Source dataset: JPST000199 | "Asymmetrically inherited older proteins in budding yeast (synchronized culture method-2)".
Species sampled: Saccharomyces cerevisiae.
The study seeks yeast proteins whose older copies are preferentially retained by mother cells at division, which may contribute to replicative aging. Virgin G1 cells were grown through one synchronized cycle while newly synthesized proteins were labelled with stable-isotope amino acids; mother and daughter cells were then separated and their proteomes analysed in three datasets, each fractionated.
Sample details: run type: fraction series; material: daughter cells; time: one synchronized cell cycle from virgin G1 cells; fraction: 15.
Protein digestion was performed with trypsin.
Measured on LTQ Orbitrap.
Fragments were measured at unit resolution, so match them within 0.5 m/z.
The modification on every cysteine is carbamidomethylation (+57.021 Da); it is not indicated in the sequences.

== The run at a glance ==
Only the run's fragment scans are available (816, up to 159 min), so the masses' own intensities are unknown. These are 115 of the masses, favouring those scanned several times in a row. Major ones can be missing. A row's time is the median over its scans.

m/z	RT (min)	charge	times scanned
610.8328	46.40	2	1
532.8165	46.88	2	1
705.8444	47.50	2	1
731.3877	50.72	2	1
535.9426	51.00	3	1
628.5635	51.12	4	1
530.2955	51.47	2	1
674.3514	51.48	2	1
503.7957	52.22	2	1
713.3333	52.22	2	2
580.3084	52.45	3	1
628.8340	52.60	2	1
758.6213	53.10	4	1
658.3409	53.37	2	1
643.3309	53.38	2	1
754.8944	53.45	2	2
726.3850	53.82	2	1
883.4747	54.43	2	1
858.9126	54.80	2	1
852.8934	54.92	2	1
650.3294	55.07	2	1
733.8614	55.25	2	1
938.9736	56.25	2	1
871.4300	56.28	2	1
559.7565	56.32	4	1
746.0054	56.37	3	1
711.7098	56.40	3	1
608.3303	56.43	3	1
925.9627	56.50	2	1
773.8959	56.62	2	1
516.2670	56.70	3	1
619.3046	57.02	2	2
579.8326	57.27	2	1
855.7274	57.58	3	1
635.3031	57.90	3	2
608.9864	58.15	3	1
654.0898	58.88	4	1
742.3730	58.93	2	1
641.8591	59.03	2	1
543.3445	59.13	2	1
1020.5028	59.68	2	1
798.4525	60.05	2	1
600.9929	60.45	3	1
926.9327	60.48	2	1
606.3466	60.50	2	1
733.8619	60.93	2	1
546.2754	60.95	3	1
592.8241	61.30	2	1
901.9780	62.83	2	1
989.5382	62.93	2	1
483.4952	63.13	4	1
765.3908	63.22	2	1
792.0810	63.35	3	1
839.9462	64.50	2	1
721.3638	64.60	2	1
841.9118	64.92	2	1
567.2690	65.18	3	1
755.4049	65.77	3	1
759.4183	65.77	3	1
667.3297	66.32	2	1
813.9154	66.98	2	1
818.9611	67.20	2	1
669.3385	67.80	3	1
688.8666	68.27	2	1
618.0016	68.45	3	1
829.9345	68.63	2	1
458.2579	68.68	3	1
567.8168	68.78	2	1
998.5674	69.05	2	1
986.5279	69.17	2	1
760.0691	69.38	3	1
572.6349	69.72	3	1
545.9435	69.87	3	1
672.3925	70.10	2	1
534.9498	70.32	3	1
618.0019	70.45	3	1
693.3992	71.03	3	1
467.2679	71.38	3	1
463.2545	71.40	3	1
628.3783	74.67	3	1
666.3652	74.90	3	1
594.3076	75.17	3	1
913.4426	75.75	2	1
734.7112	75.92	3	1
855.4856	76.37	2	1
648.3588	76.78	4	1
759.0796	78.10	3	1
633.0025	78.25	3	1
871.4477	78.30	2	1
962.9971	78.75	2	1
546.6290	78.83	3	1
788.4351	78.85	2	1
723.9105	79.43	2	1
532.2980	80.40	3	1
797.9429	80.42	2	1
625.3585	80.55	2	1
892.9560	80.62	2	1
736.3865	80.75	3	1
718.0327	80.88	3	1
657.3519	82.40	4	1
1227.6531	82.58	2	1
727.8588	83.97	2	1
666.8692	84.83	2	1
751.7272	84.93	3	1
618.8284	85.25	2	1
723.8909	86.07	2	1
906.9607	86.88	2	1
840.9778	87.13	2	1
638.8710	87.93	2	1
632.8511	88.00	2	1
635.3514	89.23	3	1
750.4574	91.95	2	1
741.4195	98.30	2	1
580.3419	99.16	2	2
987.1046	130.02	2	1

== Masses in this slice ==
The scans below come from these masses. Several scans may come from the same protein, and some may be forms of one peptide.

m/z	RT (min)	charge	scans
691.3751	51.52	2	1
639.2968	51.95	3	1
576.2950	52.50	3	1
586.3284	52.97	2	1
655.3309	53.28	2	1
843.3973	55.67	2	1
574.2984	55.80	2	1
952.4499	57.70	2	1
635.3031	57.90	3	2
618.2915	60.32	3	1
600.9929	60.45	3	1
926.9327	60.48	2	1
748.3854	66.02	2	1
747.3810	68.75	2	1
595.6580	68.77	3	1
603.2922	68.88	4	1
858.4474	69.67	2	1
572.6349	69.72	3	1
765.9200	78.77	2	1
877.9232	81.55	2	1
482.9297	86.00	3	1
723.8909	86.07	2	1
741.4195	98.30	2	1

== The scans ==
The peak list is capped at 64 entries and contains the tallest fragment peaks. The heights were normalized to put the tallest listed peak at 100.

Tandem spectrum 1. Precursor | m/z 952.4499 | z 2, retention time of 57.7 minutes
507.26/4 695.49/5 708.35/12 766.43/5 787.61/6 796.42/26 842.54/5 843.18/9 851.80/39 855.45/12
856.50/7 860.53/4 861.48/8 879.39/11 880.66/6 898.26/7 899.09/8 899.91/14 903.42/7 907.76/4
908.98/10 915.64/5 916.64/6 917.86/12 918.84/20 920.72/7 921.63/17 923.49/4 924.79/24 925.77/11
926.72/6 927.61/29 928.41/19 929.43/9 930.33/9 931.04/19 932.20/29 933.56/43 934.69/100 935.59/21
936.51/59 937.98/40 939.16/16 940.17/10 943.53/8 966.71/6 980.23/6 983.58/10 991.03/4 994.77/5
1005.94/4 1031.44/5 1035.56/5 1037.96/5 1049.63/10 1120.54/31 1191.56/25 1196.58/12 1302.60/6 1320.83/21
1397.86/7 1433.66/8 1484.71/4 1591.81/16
Putative IDs:
#1 SPQGTIEAHQFSNSSWK (99%)
Fragment assignments: 507.26 = y4, 695.49 = b7-H2O, 708.35 = y6, 766.43 = b8-H2O, 796.42 = y14(2+), 855.45 = y7, 856.50 = y7 13C, 860.53 = y15(2+), 879.39 = b16(2+), 903.42 = b9-H2O, 908.98 = y16(2+), 943.53 = parent-H2O(2+), 983.58 = y8, 1031.44 = b10-H2O, 1049.63 = b10, 1120.54 = y9, 1191.56 = y10, 1196.58 = b11, 1302.60 = y11-H2O, 1320.83 = y11, 1433.66 = y12, 1484.71 = b14, 1591.81 = y14

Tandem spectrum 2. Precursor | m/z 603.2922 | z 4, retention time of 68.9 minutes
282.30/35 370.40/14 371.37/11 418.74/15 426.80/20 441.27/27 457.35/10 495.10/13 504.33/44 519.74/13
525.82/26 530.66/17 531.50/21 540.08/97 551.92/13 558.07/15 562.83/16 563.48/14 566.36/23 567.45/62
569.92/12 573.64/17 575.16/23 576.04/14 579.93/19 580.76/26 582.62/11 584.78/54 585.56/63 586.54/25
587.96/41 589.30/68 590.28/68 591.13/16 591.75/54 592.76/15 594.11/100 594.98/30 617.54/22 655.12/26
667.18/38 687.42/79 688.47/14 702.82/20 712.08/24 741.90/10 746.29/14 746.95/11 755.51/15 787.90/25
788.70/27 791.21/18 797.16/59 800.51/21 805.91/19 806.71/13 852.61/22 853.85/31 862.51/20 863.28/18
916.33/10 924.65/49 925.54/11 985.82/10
Putative IDs:
#1 HRGPDWSGNAVMNSTIFVHER (99%)
Fragment assignments: 282.30 = b5(2+), 418.74 = b7(2+), 441.27 = y3, 504.33 = b9(2+) or b14(3+), 540.08 = b10(2+), 563.48 = b5, 589.30 = b11(2+), 617.54 = y10(2+), 655.12 = b12(2+) or y17(3+), 667.18 = y11(2+), 687.42 = y5, 688.47 = y5 13C, 702.82 = y12(2+) or b13-H2O(2+), 712.08 = b13(2+), 755.51 = b14(2+), 787.90 = y14(2+), 800.51 = y6, 805.91 = b15(2+), 862.51 = b16(2+), 924.65 = y16(2+), 985.82 = b18(2+)

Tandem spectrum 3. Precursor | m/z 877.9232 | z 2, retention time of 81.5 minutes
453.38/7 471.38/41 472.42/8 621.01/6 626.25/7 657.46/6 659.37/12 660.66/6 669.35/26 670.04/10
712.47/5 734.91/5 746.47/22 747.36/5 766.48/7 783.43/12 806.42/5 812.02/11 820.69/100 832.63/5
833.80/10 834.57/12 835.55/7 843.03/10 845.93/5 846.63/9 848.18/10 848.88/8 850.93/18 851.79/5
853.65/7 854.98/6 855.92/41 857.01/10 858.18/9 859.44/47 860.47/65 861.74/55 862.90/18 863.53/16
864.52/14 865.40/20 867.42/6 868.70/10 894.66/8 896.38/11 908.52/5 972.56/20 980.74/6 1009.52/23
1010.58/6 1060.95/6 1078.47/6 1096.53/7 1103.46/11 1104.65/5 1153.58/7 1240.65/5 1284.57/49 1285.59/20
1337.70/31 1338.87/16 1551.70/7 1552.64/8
Putative IDs:
#1 DGNMPHMIISGMPGIGK (99%)
Fragment assignments: 453.38 = y5-H2O, 471.38 = y5, 472.42 = y5 13C, 621.01 = y12(2+), 659.37 = y7, 669.35 = y13(2+), 734.91 = y14(2+), 746.47 = y8, 747.36 = y8 13C, 820.69 = y16(2+), 859.44 = y9, 868.70 = parent-H2O(2+), 896.38 = b8, 972.56 = y10, 1009.52 = b9, 1010.58 = b9 13C, 1078.47 = b10-H2O, 1096.53 = b10, 1103.46 = y11, 1104.65 = y11 13C, 1153.58 = b11, 1240.65 = y12, 1284.57 = b12, 1285.59 = b12 13C, 1337.70 = y13, 1338.87 = y13 13C, 1551.70 = b15, 1552.64 = b15 13C

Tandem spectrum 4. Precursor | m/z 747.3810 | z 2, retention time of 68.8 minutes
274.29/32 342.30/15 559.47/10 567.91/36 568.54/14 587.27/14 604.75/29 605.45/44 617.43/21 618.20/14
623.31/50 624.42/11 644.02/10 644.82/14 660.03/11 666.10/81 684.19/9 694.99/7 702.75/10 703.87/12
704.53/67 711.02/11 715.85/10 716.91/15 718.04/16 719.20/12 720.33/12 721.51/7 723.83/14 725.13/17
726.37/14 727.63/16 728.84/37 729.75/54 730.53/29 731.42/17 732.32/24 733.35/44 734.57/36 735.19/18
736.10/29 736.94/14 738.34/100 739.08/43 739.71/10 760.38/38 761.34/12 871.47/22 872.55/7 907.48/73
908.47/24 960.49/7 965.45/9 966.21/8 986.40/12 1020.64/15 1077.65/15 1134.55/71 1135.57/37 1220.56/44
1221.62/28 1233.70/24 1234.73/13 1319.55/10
Putative IDs:
#1 YPVGGIFHGYEVR (99%)
Fragment assignments: 274.29 = y2, 342.30 = b3-H2O, 567.91 = y10(2+), 587.27 = b6, 617.43 = y11(2+), 623.31 = y5, 624.42 = y5 13C, 666.10 = y12(2+), 738.34 = parent-H2O(2+), 760.38 = y6, 761.34 = y6 13C, 871.47 = b8, 872.55 = b8 13C, 907.48 = y7, 908.47 = y7 13C, 1020.64 = y8, 1077.65 = y9, 1134.55 = y10, 1135.57 = y10 13C, 1220.56 = b11, 1221.62 = b11 13C, 1233.70 = y11, 1234.73 = y11 13C, 1319.55 = b12

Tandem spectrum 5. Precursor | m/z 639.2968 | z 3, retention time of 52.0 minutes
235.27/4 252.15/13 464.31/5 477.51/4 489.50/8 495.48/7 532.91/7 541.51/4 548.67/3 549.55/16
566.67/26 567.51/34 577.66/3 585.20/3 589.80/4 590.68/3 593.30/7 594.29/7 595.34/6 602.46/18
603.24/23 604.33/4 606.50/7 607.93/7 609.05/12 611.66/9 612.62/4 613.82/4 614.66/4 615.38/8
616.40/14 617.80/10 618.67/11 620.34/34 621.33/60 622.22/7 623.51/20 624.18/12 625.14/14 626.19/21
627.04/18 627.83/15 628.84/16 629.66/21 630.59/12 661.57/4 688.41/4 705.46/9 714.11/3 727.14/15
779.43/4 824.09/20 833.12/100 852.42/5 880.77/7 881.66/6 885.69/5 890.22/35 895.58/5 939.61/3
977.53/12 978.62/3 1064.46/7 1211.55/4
Putative IDs:
#1 HNPDIQFSPTHTACYK (99%)
Fragment assignments: 252.15 = b2, 464.31 = b4, 489.50 = y8(2+), 532.91 = y9(2+), 606.50 = y10(2+), 624.18 = y5-H2O, 625.14 = y5-NH3, 628.84 = b11-H2O(2+), 705.46 = b6, 727.14 = y12(2+), 779.43 = y6, 824.09 = y14-H2O(2+), 833.12 = y14(2+), 852.42 = b7, 890.22 = y15(2+), 939.61 = b8, 977.53 = y8, 978.62 = y8 13C, 1064.46 = y9, 1211.55 = y10

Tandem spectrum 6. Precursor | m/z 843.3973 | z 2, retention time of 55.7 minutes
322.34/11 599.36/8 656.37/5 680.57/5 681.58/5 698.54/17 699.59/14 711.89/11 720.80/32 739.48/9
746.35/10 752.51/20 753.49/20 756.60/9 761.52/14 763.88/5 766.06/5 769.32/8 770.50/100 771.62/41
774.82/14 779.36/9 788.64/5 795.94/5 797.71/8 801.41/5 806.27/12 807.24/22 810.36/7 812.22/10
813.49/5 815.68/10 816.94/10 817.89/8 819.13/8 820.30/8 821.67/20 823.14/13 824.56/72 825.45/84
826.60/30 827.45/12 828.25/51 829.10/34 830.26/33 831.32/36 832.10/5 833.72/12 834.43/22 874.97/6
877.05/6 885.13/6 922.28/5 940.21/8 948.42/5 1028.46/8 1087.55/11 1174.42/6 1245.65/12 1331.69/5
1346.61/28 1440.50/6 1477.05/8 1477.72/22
Putative IDs:
#1 HAMTGCYLFSHEVK[+6.0201] (85%)
Fragment assignments: 322.34 = b3-H2O, 739.48 = y12(2+), 752.51 = y6, 766.06 = y13-H2O(2+), 774.82 = y13(2+), 834.43 = parent-H2O(2+), 1028.46 = y8, 1245.65 = y10, 1346.61 = y11, 1477.72 = y12

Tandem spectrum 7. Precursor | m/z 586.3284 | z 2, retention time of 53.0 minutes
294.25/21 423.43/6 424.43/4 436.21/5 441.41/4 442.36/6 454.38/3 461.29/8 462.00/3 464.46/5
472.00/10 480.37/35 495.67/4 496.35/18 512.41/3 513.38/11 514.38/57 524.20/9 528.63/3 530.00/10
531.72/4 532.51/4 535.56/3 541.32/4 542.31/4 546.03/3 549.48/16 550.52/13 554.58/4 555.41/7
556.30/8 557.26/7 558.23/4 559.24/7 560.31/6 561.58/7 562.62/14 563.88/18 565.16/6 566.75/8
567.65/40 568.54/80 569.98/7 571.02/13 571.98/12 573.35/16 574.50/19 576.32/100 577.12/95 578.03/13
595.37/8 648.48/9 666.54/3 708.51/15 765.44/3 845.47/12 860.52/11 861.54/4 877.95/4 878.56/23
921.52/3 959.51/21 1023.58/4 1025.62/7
Putative IDs:
#1 LVNHLATEFK (99%)
Fragment assignments: 294.25 = y2, 436.21 = a4, 480.37 = y8(2+), 513.38 = b9(2+), 524.20 = y4, 530.00 = y9(2+), 595.37 = y5, 648.48 = b6, 708.51 = y6, 845.47 = y7, 860.52 = b8-H2O, 878.56 = b8, 959.51 = y8, 1025.62 = b9

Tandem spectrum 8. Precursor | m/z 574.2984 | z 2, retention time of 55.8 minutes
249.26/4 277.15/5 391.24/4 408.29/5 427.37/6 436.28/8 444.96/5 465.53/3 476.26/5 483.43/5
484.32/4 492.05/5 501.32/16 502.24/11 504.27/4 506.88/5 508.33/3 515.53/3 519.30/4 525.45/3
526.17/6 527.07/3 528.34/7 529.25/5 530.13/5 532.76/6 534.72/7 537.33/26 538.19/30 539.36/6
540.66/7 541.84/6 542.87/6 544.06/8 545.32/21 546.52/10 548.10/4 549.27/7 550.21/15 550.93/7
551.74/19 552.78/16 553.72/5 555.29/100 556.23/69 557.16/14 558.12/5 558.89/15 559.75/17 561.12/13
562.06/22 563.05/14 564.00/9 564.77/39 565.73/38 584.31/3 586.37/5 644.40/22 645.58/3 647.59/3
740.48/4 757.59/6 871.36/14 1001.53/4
Putative IDs:
#1 FENIVHNFK (99%)
Fragment assignments: 249.26 = a2, 408.29 = y3, 436.28 = y7(2+), 504.27 = b4, 528.34 = y4-NH3, 545.32 = y4, 586.37 = b5-NH3, 644.40 = y5, 645.58 = y5 13C, 757.59 = y6, 871.36 = y7, 1001.53 = b8

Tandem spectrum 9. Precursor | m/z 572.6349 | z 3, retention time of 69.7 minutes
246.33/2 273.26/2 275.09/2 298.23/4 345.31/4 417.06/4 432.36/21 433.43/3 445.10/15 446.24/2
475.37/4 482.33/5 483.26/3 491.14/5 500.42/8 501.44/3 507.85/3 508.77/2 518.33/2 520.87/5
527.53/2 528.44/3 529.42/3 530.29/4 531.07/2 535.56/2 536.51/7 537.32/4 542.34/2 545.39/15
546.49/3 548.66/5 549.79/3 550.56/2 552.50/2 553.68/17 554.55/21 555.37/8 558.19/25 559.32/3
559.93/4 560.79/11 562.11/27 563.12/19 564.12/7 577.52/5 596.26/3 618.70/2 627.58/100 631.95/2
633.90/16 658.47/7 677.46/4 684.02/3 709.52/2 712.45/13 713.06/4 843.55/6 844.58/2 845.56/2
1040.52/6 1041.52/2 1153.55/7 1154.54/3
Putative IDs:
#1 EYGLICHGQLISVAR (99%)
Fragment assignments: 246.33 = y2, 345.31 = y3, 432.36 = y4, 433.43 = y4 13C, 445.10 = b4-H2O, 446.24 = b4-H2O 13C, 545.39 = y5, 546.49 = y5 13C, 558.19 = b5-H2O, 559.32 = b5-H2O 13C, 562.11 = y10-H2O(2+), 627.58 = y11(2+), 633.90 = b11-H2O(2+), 658.47 = y6, 684.02 = y12(2+), 712.45 = y13(2+), 843.55 = y8, 844.58 = y8 13C, 1040.52 = b9-H2O

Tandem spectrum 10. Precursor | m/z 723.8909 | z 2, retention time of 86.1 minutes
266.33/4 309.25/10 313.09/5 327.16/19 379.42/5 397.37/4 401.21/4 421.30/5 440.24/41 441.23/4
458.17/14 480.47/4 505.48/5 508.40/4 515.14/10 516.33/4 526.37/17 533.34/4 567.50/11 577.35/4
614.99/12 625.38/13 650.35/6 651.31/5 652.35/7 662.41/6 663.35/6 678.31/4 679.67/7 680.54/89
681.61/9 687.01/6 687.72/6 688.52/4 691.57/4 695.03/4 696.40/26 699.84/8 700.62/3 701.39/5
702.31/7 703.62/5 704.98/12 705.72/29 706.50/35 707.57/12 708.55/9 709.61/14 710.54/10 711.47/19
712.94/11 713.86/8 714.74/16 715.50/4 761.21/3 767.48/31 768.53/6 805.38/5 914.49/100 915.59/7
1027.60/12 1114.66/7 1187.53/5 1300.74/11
Putative IDs:
#1 FANSIFAAVEHIK (99%)
Fragment assignments: 397.37 = y3, 508.40 = y4-H2O, 515.14 = b5-H2O, 526.37 = y4, 533.34 = b5, 614.99 = y11(2+), 625.38 = y5, 650.35 = y12(2+), 652.35 = a6, 662.41 = b6-H2O, 680.54 = b6, 681.61 = b6 13C, 696.40 = y6, 714.74 = parent-H2O(2+), 767.48 = y7, 768.53 = y7 13C, 805.38 = b8-NH3, 914.49 = y8, 915.59 = y8 13C, 1027.60 = y9, 1114.66 = y10, 1187.53 = b11, 1300.74 = b12

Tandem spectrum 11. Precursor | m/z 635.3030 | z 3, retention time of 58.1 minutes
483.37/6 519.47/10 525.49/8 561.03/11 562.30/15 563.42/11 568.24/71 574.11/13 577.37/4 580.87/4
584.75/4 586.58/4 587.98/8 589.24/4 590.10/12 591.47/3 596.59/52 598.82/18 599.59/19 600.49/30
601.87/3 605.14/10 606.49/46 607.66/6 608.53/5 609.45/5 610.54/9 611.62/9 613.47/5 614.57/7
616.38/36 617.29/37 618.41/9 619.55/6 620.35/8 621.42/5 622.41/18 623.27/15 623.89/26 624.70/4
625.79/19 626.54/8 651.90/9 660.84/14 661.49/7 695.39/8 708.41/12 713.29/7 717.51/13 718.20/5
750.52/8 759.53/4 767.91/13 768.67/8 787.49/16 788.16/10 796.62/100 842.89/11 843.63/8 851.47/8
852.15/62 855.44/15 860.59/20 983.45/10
The same neutral mass as scan 1, in a different charge state and at about the same time. Recurring here: that scan's y6, y7, y8, y14(2+) and y15(2+).
Putative IDs:
#1 SPQGTIEAHQFSNSSWK (99%)
Fragment assignments: 561.03 = y9(2+), 596.59 = y10(2+), 598.82 = b11(2+), 606.49 = y16(3+), 660.84 = y11(2+), 695.39 = b7-H2O, 708.41 = y6, 713.29 = b7, 717.51 = y12(2+), 767.91 = y13(2+), 796.62 = y14(2+), 855.44 = y7, 860.59 = y15(2+), 983.45 = y8

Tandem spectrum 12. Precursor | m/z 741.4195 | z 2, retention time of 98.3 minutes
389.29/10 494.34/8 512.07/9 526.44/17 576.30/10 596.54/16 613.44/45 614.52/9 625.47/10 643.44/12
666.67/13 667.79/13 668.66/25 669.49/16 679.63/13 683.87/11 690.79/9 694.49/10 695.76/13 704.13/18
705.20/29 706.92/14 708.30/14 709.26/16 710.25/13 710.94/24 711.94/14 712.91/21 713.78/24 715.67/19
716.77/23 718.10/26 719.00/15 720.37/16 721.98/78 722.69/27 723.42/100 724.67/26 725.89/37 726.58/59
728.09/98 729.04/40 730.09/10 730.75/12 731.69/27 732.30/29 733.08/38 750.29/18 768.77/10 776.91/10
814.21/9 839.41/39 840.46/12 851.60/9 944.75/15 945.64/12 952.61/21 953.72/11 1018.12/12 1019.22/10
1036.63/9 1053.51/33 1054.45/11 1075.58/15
Putative IDs:
#1 DSLLTLLLSHNQK (99%)
Fragment assignments: 389.29 = y3, 526.44 = y4, 613.44 = y5, 614.52 = y5 13C, 625.47 = b6-H2O, 643.44 = b6, 726.58 = y6, 732.30 = parent-H2O(2+), 839.41 = y7, 840.46 = y7 13C, 851.60 = b8-H2O, 952.61 = y8, 953.72 = y8 13C, 1053.51 = y9, 1054.45 = y9 13C, 1075.58 = b10-H2O

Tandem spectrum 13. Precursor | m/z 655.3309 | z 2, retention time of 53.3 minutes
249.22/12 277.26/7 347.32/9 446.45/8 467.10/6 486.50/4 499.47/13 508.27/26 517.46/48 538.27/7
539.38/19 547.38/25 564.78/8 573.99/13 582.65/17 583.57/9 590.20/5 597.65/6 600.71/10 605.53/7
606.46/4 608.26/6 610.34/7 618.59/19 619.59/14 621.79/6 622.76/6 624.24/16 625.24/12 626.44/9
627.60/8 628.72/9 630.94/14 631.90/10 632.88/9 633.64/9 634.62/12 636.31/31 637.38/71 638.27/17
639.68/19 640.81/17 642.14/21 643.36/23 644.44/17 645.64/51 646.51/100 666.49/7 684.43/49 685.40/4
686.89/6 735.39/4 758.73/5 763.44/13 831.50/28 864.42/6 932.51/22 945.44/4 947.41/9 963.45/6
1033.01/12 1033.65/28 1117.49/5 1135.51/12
Putative IDs:
#1 YLTTFHTVGDR (99%)
Fragment assignments: 249.22 = a2, 277.26 = b2, 347.32 = y3, 446.45 = y4, 517.46 = y9(2+), 547.38 = y5, 573.99 = y10(2+), 608.26 = b5-H2O, 646.51 = parent-H2O(2+), 666.49 = y6-H2O, 684.43 = y6, 685.40 = y6 13C, 735.39 = a6, 763.44 = b6, 831.50 = y7, 864.42 = b7, 932.51 = y8, 945.44 = b8-H2O, 963.45 = b8, 1033.65 = y9, 1117.49 = b10-H2O, 1135.51 = b10

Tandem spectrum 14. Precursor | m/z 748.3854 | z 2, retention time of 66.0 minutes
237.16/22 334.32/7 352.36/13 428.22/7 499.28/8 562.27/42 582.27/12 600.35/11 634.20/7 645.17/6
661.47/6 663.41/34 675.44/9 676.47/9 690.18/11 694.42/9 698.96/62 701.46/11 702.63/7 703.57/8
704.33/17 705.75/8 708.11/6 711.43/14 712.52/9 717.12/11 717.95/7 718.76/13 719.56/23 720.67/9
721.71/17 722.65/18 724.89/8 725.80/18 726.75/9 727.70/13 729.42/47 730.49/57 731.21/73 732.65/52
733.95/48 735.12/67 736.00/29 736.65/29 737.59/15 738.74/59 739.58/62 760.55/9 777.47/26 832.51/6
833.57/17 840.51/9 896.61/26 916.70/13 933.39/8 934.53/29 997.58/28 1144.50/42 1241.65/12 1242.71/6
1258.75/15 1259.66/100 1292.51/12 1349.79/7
Putative IDs:
#1 VHDFTLNTPNFGK[+6.0201] (75%)
Fragment assignments: 237.16 = b2, 334.32 = b3-H2O, 499.28 = b4, 582.27 = b5-H2O, 600.35 = b5, 698.96 = y12(2+), 739.58 = parent-H2O(2+), 896.61 = y8, 997.58 = y9, 1144.50 = y10, 1241.65 = y11-H2O, 1259.66 = y11

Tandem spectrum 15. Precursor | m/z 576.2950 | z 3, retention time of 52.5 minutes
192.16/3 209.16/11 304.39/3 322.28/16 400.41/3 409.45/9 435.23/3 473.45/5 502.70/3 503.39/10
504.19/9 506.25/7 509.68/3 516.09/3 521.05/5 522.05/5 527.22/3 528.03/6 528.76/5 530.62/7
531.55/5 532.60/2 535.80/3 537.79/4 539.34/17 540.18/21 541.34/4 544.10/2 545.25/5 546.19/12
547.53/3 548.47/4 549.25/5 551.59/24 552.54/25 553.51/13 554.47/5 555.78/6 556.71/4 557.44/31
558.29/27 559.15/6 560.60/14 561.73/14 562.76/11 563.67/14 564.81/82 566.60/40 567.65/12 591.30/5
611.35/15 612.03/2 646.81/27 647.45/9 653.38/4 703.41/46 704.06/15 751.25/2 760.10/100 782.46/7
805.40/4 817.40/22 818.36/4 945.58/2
Putative IDs:
#1 AHLLAFEKPECAGQR (99%)
Fragment assignments: 209.16 = b2, 322.28 = b3, 409.45 = y7(2+), 435.23 = b4, 473.45 = y8(2+), 506.25 = b5, 537.79 = y9(2+), 591.30 = y5, 611.35 = y10(2+), 646.81 = y11(2+), 653.38 = b6, 703.41 = y12(2+), 760.10 = y13(2+), 782.46 = b7, 817.40 = y7, 818.36 = y7 13C, 945.58 = y8

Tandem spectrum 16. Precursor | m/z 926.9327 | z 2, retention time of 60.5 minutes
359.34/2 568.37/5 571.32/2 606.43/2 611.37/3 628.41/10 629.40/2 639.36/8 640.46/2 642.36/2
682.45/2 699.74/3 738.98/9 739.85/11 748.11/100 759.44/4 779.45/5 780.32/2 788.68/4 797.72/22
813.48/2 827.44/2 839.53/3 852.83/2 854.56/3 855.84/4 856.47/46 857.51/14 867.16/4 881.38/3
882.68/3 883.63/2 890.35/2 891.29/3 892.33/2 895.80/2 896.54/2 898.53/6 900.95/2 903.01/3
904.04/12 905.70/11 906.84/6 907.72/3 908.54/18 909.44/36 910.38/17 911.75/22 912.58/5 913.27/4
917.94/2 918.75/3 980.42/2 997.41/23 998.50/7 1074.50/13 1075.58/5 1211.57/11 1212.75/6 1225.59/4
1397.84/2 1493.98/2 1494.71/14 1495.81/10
Putative IDs:
#1 MQVPGEHFAPMGPNGQR (99%)
Fragment assignments: 571.32 = y5, 611.37 = y6-NH3, 628.41 = y6, 629.40 = y6 13C, 738.98 = y14-H2O(2+) or b14-NH3(2+), 748.11 = y14(2+), 759.44 = y7, 779.45 = b7, 780.32 = b7 13C, 797.72 = y15(2+), 839.53 = y8-NH3, 856.47 = y8, 857.51 = y8 13C, 898.53 = a8, 908.54 = b8-H2O, 909.44 = b8-NH3, 910.38 = b8-NH3 13C, 980.42 = b9-NH3, 997.41 = b9, 998.50 = b9 13C, 1074.50 = y10, 1075.58 = y10 13C, 1211.57 = y11, 1212.75 = y11 13C, 1225.59 = b11, 1494.71 = y14, 1495.81 = y14 13C

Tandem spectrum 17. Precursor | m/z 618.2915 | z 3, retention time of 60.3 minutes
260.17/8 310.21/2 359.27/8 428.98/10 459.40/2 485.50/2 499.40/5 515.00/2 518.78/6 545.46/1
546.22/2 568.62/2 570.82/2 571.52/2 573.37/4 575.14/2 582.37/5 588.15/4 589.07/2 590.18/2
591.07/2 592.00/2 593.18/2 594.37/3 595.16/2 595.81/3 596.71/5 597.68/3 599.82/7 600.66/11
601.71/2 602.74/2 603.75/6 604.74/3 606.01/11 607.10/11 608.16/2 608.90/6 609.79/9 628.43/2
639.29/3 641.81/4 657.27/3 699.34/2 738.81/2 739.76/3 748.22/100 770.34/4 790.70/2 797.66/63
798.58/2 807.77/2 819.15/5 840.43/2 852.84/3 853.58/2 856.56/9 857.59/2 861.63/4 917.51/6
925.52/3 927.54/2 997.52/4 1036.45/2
The same neutral mass as scan 16, at another charge and at about the same time. Recurring here: that scan's b9, y8, y14(2+) and y15(2+).
Putative IDs:
#1 MQVPGEHFAPMGPNGQR (99%)
Fragment assignments: 260.17 = b2, 359.27 = b3, 428.98 = y8(2+), 641.81 = b12(2+), 748.22 = y14(2+), 797.66 = y15(2+), 856.56 = y8, 857.59 = y8 13C, 861.63 = y16(2+), 927.54 = y9, 997.52 = b9

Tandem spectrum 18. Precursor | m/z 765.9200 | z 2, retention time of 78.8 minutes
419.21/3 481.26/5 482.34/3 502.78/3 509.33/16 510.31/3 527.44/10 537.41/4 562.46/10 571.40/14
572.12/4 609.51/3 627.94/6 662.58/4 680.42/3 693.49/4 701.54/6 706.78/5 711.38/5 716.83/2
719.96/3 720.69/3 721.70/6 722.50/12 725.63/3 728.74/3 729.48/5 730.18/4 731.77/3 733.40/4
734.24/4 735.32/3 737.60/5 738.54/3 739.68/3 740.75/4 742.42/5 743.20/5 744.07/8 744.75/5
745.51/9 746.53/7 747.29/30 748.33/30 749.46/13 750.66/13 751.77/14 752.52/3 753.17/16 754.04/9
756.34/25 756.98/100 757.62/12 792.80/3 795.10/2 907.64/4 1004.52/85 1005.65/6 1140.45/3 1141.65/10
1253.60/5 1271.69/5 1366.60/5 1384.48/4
Putative IDs:
#1 EFIHPNLYSGLIK (99%)
Fragment assignments: 509.33 = b4-H2O, 510.31 = b4-H2O 13C, 527.44 = b4, 562.46 = y10-H2O(2+), 571.40 = y10(2+), 680.42 = y6, 701.54 = y12(2+), 756.98 = parent-H2O(2+), 907.64 = y8, 1004.52 = y9, 1005.65 = y9 13C, 1140.45 = b10-H2O, 1141.65 = y10, 1253.60 = b11-H2O, 1271.69 = b11, 1366.60 = b12-H2O

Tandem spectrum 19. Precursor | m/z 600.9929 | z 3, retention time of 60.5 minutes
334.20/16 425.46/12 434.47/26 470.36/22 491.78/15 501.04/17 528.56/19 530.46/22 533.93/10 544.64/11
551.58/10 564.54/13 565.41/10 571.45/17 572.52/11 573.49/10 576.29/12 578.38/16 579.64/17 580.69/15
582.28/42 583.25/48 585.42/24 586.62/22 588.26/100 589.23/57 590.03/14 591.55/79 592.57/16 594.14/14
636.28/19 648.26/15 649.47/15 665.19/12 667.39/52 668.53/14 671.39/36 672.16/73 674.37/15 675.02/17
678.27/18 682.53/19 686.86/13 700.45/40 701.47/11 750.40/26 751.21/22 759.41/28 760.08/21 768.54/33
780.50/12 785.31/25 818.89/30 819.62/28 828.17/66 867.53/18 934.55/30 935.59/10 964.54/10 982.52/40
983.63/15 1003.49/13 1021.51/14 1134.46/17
Putative IDs:
#1 R[+6.0201]NQAETLDSIHTYLK[+6.0201] (99%)
Fragment assignments: 434.47 = y7(2+), 491.78 = y8(2+), 530.46 = y4, 588.26 = b5-NH3, 667.39 = y5, 668.53 = y5 13C, 686.86 = b12(2+), 768.54 = b13(2+), 780.50 = y6, 819.62 = b7, 867.53 = y7, 934.55 = b8, 935.59 = b8 13C, 982.52 = y8, 983.63 = y8 13C, 1021.51 = b9

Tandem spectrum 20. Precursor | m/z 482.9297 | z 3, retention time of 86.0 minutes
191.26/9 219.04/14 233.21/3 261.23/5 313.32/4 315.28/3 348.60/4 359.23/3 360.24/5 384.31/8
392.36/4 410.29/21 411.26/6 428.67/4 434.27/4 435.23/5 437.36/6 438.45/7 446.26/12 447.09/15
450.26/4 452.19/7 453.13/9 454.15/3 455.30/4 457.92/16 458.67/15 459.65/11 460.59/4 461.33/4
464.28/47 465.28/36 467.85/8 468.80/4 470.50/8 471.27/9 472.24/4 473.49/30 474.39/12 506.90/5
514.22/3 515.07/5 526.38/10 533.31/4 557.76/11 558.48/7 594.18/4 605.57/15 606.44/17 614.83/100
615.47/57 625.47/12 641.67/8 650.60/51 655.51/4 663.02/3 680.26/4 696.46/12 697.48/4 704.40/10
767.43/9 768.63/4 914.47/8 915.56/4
The same neutral mass as scan 10, at another charge and at about the same time. Recurring here: scan 10's b6, y4, y5, y6, y7, y8, y11(2+) and y12(2+).
Putative IDs:
#1 FANSIFAAVEHIK (99%)
Fragment assignments: 191.26 = a2, 219.04 = b2, 315.28 = b3-H2O, 384.31 = y7(2+), 410.29 = y11(3+), 457.92 = y8(2+), 461.33 = b9(2+), 526.38 = y4, 533.31 = b5, 557.76 = y10(2+), 614.83 = y11(2+), 625.47 = y5, 650.60 = y12(2+), 680.26 = b6, 696.46 = y6, 697.48 = y6 13C, 767.43 = y7, 768.63 = y7 13C, 914.47 = y8, 915.56 = y8 13C

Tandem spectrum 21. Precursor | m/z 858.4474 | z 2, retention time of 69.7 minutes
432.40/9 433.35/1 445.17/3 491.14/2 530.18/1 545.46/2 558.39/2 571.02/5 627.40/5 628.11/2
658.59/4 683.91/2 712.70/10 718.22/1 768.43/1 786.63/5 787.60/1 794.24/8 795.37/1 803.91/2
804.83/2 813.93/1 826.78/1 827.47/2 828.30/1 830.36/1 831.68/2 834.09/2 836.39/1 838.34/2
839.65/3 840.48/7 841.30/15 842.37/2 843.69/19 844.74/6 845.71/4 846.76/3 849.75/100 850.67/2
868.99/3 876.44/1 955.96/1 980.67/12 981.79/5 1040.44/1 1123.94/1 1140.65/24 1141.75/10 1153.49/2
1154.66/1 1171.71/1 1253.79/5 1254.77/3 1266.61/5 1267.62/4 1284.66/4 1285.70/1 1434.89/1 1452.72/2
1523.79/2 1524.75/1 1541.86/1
Same neutral mass as scan 9, at another charge and at about the same time. Recurring here: that scan's y4, y5, y6, y8, y11(2+) and y13(2+).
Putative IDs:
#1 EYGLICHGQLISVAR (99%)
Fragment assignments: 432.40 = y4, 433.35 = y4 13C, 545.46 = y5, 571.02 = y10(2+), 627.40 = y11(2+), 658.59 = y6, 712.70 = y13(2+), 786.63 = y7, 787.60 = y7 13C, 794.24 = y14(2+), 843.69 = y8, 844.74 = y8 13C, 849.75 = parent-H2O(2+), 980.67 = y9, 981.79 = y9 13C, 1140.65 = y10, 1141.75 = y10 13C, 1171.71 = b10, 1253.79 = y11, 1254.77 = y11 13C, 1266.61 = b11-H2O, 1267.62 = b11-H2O 13C, 1284.66 = b11, 1285.70 = b11 13C, 1523.79 = b14-H2O, 1524.75 = b14-H2O 13C, 1541.86 = b14

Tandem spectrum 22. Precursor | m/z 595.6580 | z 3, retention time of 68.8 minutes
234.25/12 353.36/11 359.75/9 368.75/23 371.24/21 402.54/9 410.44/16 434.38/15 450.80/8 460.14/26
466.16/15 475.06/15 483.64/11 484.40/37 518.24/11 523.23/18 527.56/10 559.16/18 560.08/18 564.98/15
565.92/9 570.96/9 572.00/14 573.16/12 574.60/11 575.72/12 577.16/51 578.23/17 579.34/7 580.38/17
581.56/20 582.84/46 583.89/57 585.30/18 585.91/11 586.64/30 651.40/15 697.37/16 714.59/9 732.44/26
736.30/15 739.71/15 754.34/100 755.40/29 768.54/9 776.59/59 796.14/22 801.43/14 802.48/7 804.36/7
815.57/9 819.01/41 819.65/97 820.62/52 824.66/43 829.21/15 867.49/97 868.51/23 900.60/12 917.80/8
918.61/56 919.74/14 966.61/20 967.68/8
Putative IDs:
#1 HGINTSSGIVSELIHSK[+6.0201] (99%)
Fragment assignments: 410.44 = y7(2+), 434.38 = b9(2+), 450.80 = y8-H2O(2+), 460.14 = y8(2+), 523.23 = b5, 527.56 = b11(2+), 582.84 = b12-H2O(2+), 697.37 = b7, 732.44 = y6, 739.71 = y14(2+), 754.34 = b8, 755.40 = b8 13C, 796.14 = y15(2+), 819.65 = y7, 820.62 = y7 13C, 824.66 = y16(2+), 867.49 = b9, 868.51 = b9 13C, 918.61 = y8, 919.74 = y8 13C, 966.61 = b10, 967.68 = b10 13C

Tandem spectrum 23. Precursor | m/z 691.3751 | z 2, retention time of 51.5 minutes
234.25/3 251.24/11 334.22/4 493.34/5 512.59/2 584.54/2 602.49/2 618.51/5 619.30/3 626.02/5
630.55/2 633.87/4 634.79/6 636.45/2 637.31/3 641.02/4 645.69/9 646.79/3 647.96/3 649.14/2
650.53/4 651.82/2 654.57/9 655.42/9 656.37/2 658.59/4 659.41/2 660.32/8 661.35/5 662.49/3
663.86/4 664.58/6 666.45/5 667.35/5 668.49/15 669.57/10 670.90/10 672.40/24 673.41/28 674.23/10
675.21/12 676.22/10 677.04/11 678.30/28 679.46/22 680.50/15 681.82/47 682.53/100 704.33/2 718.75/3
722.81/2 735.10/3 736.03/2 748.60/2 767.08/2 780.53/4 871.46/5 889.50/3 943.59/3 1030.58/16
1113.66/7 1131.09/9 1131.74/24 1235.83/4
Putative IDs:
#1 IHTSYTADQLVK[+6.0201] (99%)
Fragment assignments: 251.24 = b2, 334.22 = b3-H2O, 493.34 = y4, 602.49 = b5, 682.53 = parent-H2O(2+), 780.53 = y7, 871.46 = b8-H2O, 889.50 = b8, 943.59 = y8, 1030.58 = y9, 1131.74 = y10

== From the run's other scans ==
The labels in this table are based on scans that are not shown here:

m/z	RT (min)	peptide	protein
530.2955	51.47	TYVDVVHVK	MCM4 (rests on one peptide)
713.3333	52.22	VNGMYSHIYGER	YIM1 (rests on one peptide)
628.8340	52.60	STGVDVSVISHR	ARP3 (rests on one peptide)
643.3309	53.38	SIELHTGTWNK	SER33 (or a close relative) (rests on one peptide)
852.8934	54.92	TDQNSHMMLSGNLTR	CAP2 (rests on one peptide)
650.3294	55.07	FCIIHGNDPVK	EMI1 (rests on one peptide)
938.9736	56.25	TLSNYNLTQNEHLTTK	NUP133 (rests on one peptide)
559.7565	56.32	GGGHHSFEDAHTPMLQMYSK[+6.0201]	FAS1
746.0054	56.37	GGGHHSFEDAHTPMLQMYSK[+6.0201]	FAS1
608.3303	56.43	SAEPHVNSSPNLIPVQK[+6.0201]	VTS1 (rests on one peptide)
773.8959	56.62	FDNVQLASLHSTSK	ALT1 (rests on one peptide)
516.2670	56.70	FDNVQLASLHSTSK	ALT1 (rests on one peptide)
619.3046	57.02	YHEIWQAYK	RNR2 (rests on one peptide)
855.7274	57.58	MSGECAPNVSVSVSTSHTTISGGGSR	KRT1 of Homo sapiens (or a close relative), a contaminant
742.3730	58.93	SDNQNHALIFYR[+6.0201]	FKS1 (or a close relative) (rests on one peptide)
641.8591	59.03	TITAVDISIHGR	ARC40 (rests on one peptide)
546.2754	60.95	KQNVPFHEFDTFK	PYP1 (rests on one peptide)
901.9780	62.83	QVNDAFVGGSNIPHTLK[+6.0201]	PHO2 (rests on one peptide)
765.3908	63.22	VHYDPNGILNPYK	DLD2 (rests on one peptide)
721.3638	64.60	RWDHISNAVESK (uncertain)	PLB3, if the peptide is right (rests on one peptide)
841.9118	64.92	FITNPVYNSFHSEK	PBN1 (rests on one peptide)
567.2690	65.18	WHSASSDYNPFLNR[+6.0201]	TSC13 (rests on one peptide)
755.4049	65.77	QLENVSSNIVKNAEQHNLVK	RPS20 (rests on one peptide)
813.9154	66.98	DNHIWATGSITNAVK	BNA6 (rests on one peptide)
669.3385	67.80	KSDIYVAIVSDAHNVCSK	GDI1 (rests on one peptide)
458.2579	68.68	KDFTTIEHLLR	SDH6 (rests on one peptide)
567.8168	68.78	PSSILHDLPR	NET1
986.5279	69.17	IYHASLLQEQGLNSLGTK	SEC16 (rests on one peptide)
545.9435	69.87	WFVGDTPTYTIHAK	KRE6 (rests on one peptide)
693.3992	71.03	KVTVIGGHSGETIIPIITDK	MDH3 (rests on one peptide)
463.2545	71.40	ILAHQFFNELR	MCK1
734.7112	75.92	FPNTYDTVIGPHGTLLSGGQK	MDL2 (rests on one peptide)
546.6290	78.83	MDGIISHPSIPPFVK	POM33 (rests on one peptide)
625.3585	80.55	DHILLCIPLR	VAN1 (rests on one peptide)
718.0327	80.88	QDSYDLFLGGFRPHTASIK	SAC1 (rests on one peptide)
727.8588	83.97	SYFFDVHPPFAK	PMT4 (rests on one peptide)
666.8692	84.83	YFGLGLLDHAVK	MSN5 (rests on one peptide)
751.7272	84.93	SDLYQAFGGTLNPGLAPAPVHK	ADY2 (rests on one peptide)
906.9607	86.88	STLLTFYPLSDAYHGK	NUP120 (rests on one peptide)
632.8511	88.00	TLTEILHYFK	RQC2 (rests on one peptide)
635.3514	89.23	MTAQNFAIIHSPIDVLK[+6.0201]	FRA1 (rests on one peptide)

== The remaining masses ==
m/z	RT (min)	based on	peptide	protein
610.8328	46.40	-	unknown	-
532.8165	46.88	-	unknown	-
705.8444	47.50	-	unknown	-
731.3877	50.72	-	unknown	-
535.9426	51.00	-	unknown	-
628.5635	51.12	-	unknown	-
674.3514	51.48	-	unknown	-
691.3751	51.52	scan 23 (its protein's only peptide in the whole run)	IHTSYTADQLVK[+6.0201]	HMG1 (rests on one peptide)
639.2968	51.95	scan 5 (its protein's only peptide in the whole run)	HNPDIQFSPTHTACYK	MET30 (rests on one peptide)
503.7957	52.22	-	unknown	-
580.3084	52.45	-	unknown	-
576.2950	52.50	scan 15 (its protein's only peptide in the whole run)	AHLLAFEKPECAGQR	YGL039W (rests on one peptide)
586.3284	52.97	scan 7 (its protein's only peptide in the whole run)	LVNHLATEFK	SSA3 (rests on one peptide)
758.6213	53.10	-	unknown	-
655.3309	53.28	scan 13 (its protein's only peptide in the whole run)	YLTTFHTVGDR	YPR127W (rests on one peptide)
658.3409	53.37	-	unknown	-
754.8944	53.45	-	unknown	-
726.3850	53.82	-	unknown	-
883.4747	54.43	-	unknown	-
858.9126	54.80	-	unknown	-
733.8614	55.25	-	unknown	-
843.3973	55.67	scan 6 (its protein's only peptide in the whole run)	HAMTGCYLFSHEVK[+6.0201]	PMT1 (rests on one peptide)
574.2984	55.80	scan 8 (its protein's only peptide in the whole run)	FENIVHNFK	AAR2 (rests on one peptide)
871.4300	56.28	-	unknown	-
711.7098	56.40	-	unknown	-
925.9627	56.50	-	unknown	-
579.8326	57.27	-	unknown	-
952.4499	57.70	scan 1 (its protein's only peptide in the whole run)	SPQGTIEAHQFSNSSWK	DOA1 (rests on one peptide)
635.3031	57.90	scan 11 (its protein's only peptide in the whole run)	SPQGTIEAHQFSNSSWK	DOA1 (rests on one peptide)
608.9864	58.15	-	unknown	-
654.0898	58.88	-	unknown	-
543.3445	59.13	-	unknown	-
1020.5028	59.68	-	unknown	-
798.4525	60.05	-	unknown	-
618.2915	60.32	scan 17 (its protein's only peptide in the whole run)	MQVPGEHFAPMGPNGQR	SFB3 (rests on one peptide)
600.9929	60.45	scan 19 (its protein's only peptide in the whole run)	R[+6.0201]NQAETLDSIHTYLK[+6.0201]	YLR287C (rests on one peptide)
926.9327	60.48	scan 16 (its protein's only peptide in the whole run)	MQVPGEHFAPMGPNGQR	SFB3 (rests on one peptide)
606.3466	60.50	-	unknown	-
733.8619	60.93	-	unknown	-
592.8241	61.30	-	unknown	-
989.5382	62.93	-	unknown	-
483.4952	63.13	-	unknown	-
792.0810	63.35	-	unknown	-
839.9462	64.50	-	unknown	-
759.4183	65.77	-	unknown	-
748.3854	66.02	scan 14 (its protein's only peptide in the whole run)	VHDFTLNTPNFGK[+6.0201] (uncertain)	RSM28, if the peptide is right (rests on one peptide)
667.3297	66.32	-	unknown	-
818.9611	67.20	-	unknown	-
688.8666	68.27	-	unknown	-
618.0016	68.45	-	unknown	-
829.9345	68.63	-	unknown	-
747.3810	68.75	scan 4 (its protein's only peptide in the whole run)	YPVGGIFHGYEVR	CYM1 (rests on one peptide)
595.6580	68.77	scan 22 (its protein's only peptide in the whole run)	HGINTSSGIVSELIHSK[+6.0201]	ARI1 (rests on one peptide)
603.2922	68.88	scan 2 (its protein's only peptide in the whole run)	HRGPDWSGNAVMNSTIFVHER	ASN2 (rests on one peptide)
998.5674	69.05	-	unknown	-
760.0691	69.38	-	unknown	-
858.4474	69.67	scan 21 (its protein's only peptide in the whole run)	EYGLICHGQLISVAR	MGM101 (rests on one peptide)
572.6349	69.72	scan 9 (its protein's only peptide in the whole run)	EYGLICHGQLISVAR	MGM101 (rests on one peptide)
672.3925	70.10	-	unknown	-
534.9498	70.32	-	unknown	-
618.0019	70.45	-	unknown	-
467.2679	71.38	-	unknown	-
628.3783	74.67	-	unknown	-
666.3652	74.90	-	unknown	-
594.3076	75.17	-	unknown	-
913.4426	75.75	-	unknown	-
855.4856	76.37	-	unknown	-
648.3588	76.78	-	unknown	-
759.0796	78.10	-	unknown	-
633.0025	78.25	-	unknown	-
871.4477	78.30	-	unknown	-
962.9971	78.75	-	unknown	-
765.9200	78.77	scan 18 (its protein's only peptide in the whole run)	EFIHPNLYSGLIK	RMD9 (rests on one peptide)
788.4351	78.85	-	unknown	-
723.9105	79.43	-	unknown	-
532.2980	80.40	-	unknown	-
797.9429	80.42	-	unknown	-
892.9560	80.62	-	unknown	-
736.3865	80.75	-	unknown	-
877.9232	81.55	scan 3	DGNMPHMIISGMPGIGK	RFC4
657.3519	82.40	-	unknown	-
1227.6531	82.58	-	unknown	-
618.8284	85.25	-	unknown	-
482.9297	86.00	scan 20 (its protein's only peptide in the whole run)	FANSIFAAVEHIK	MSS116 (rests on one peptide)
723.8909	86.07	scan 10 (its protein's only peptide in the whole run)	FANSIFAAVEHIK	MSS116 (rests on one peptide)
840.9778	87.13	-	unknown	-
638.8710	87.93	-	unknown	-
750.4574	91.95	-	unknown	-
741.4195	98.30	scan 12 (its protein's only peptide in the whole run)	DSLLTLLLSHNQK	MTR10 (rests on one peptide)
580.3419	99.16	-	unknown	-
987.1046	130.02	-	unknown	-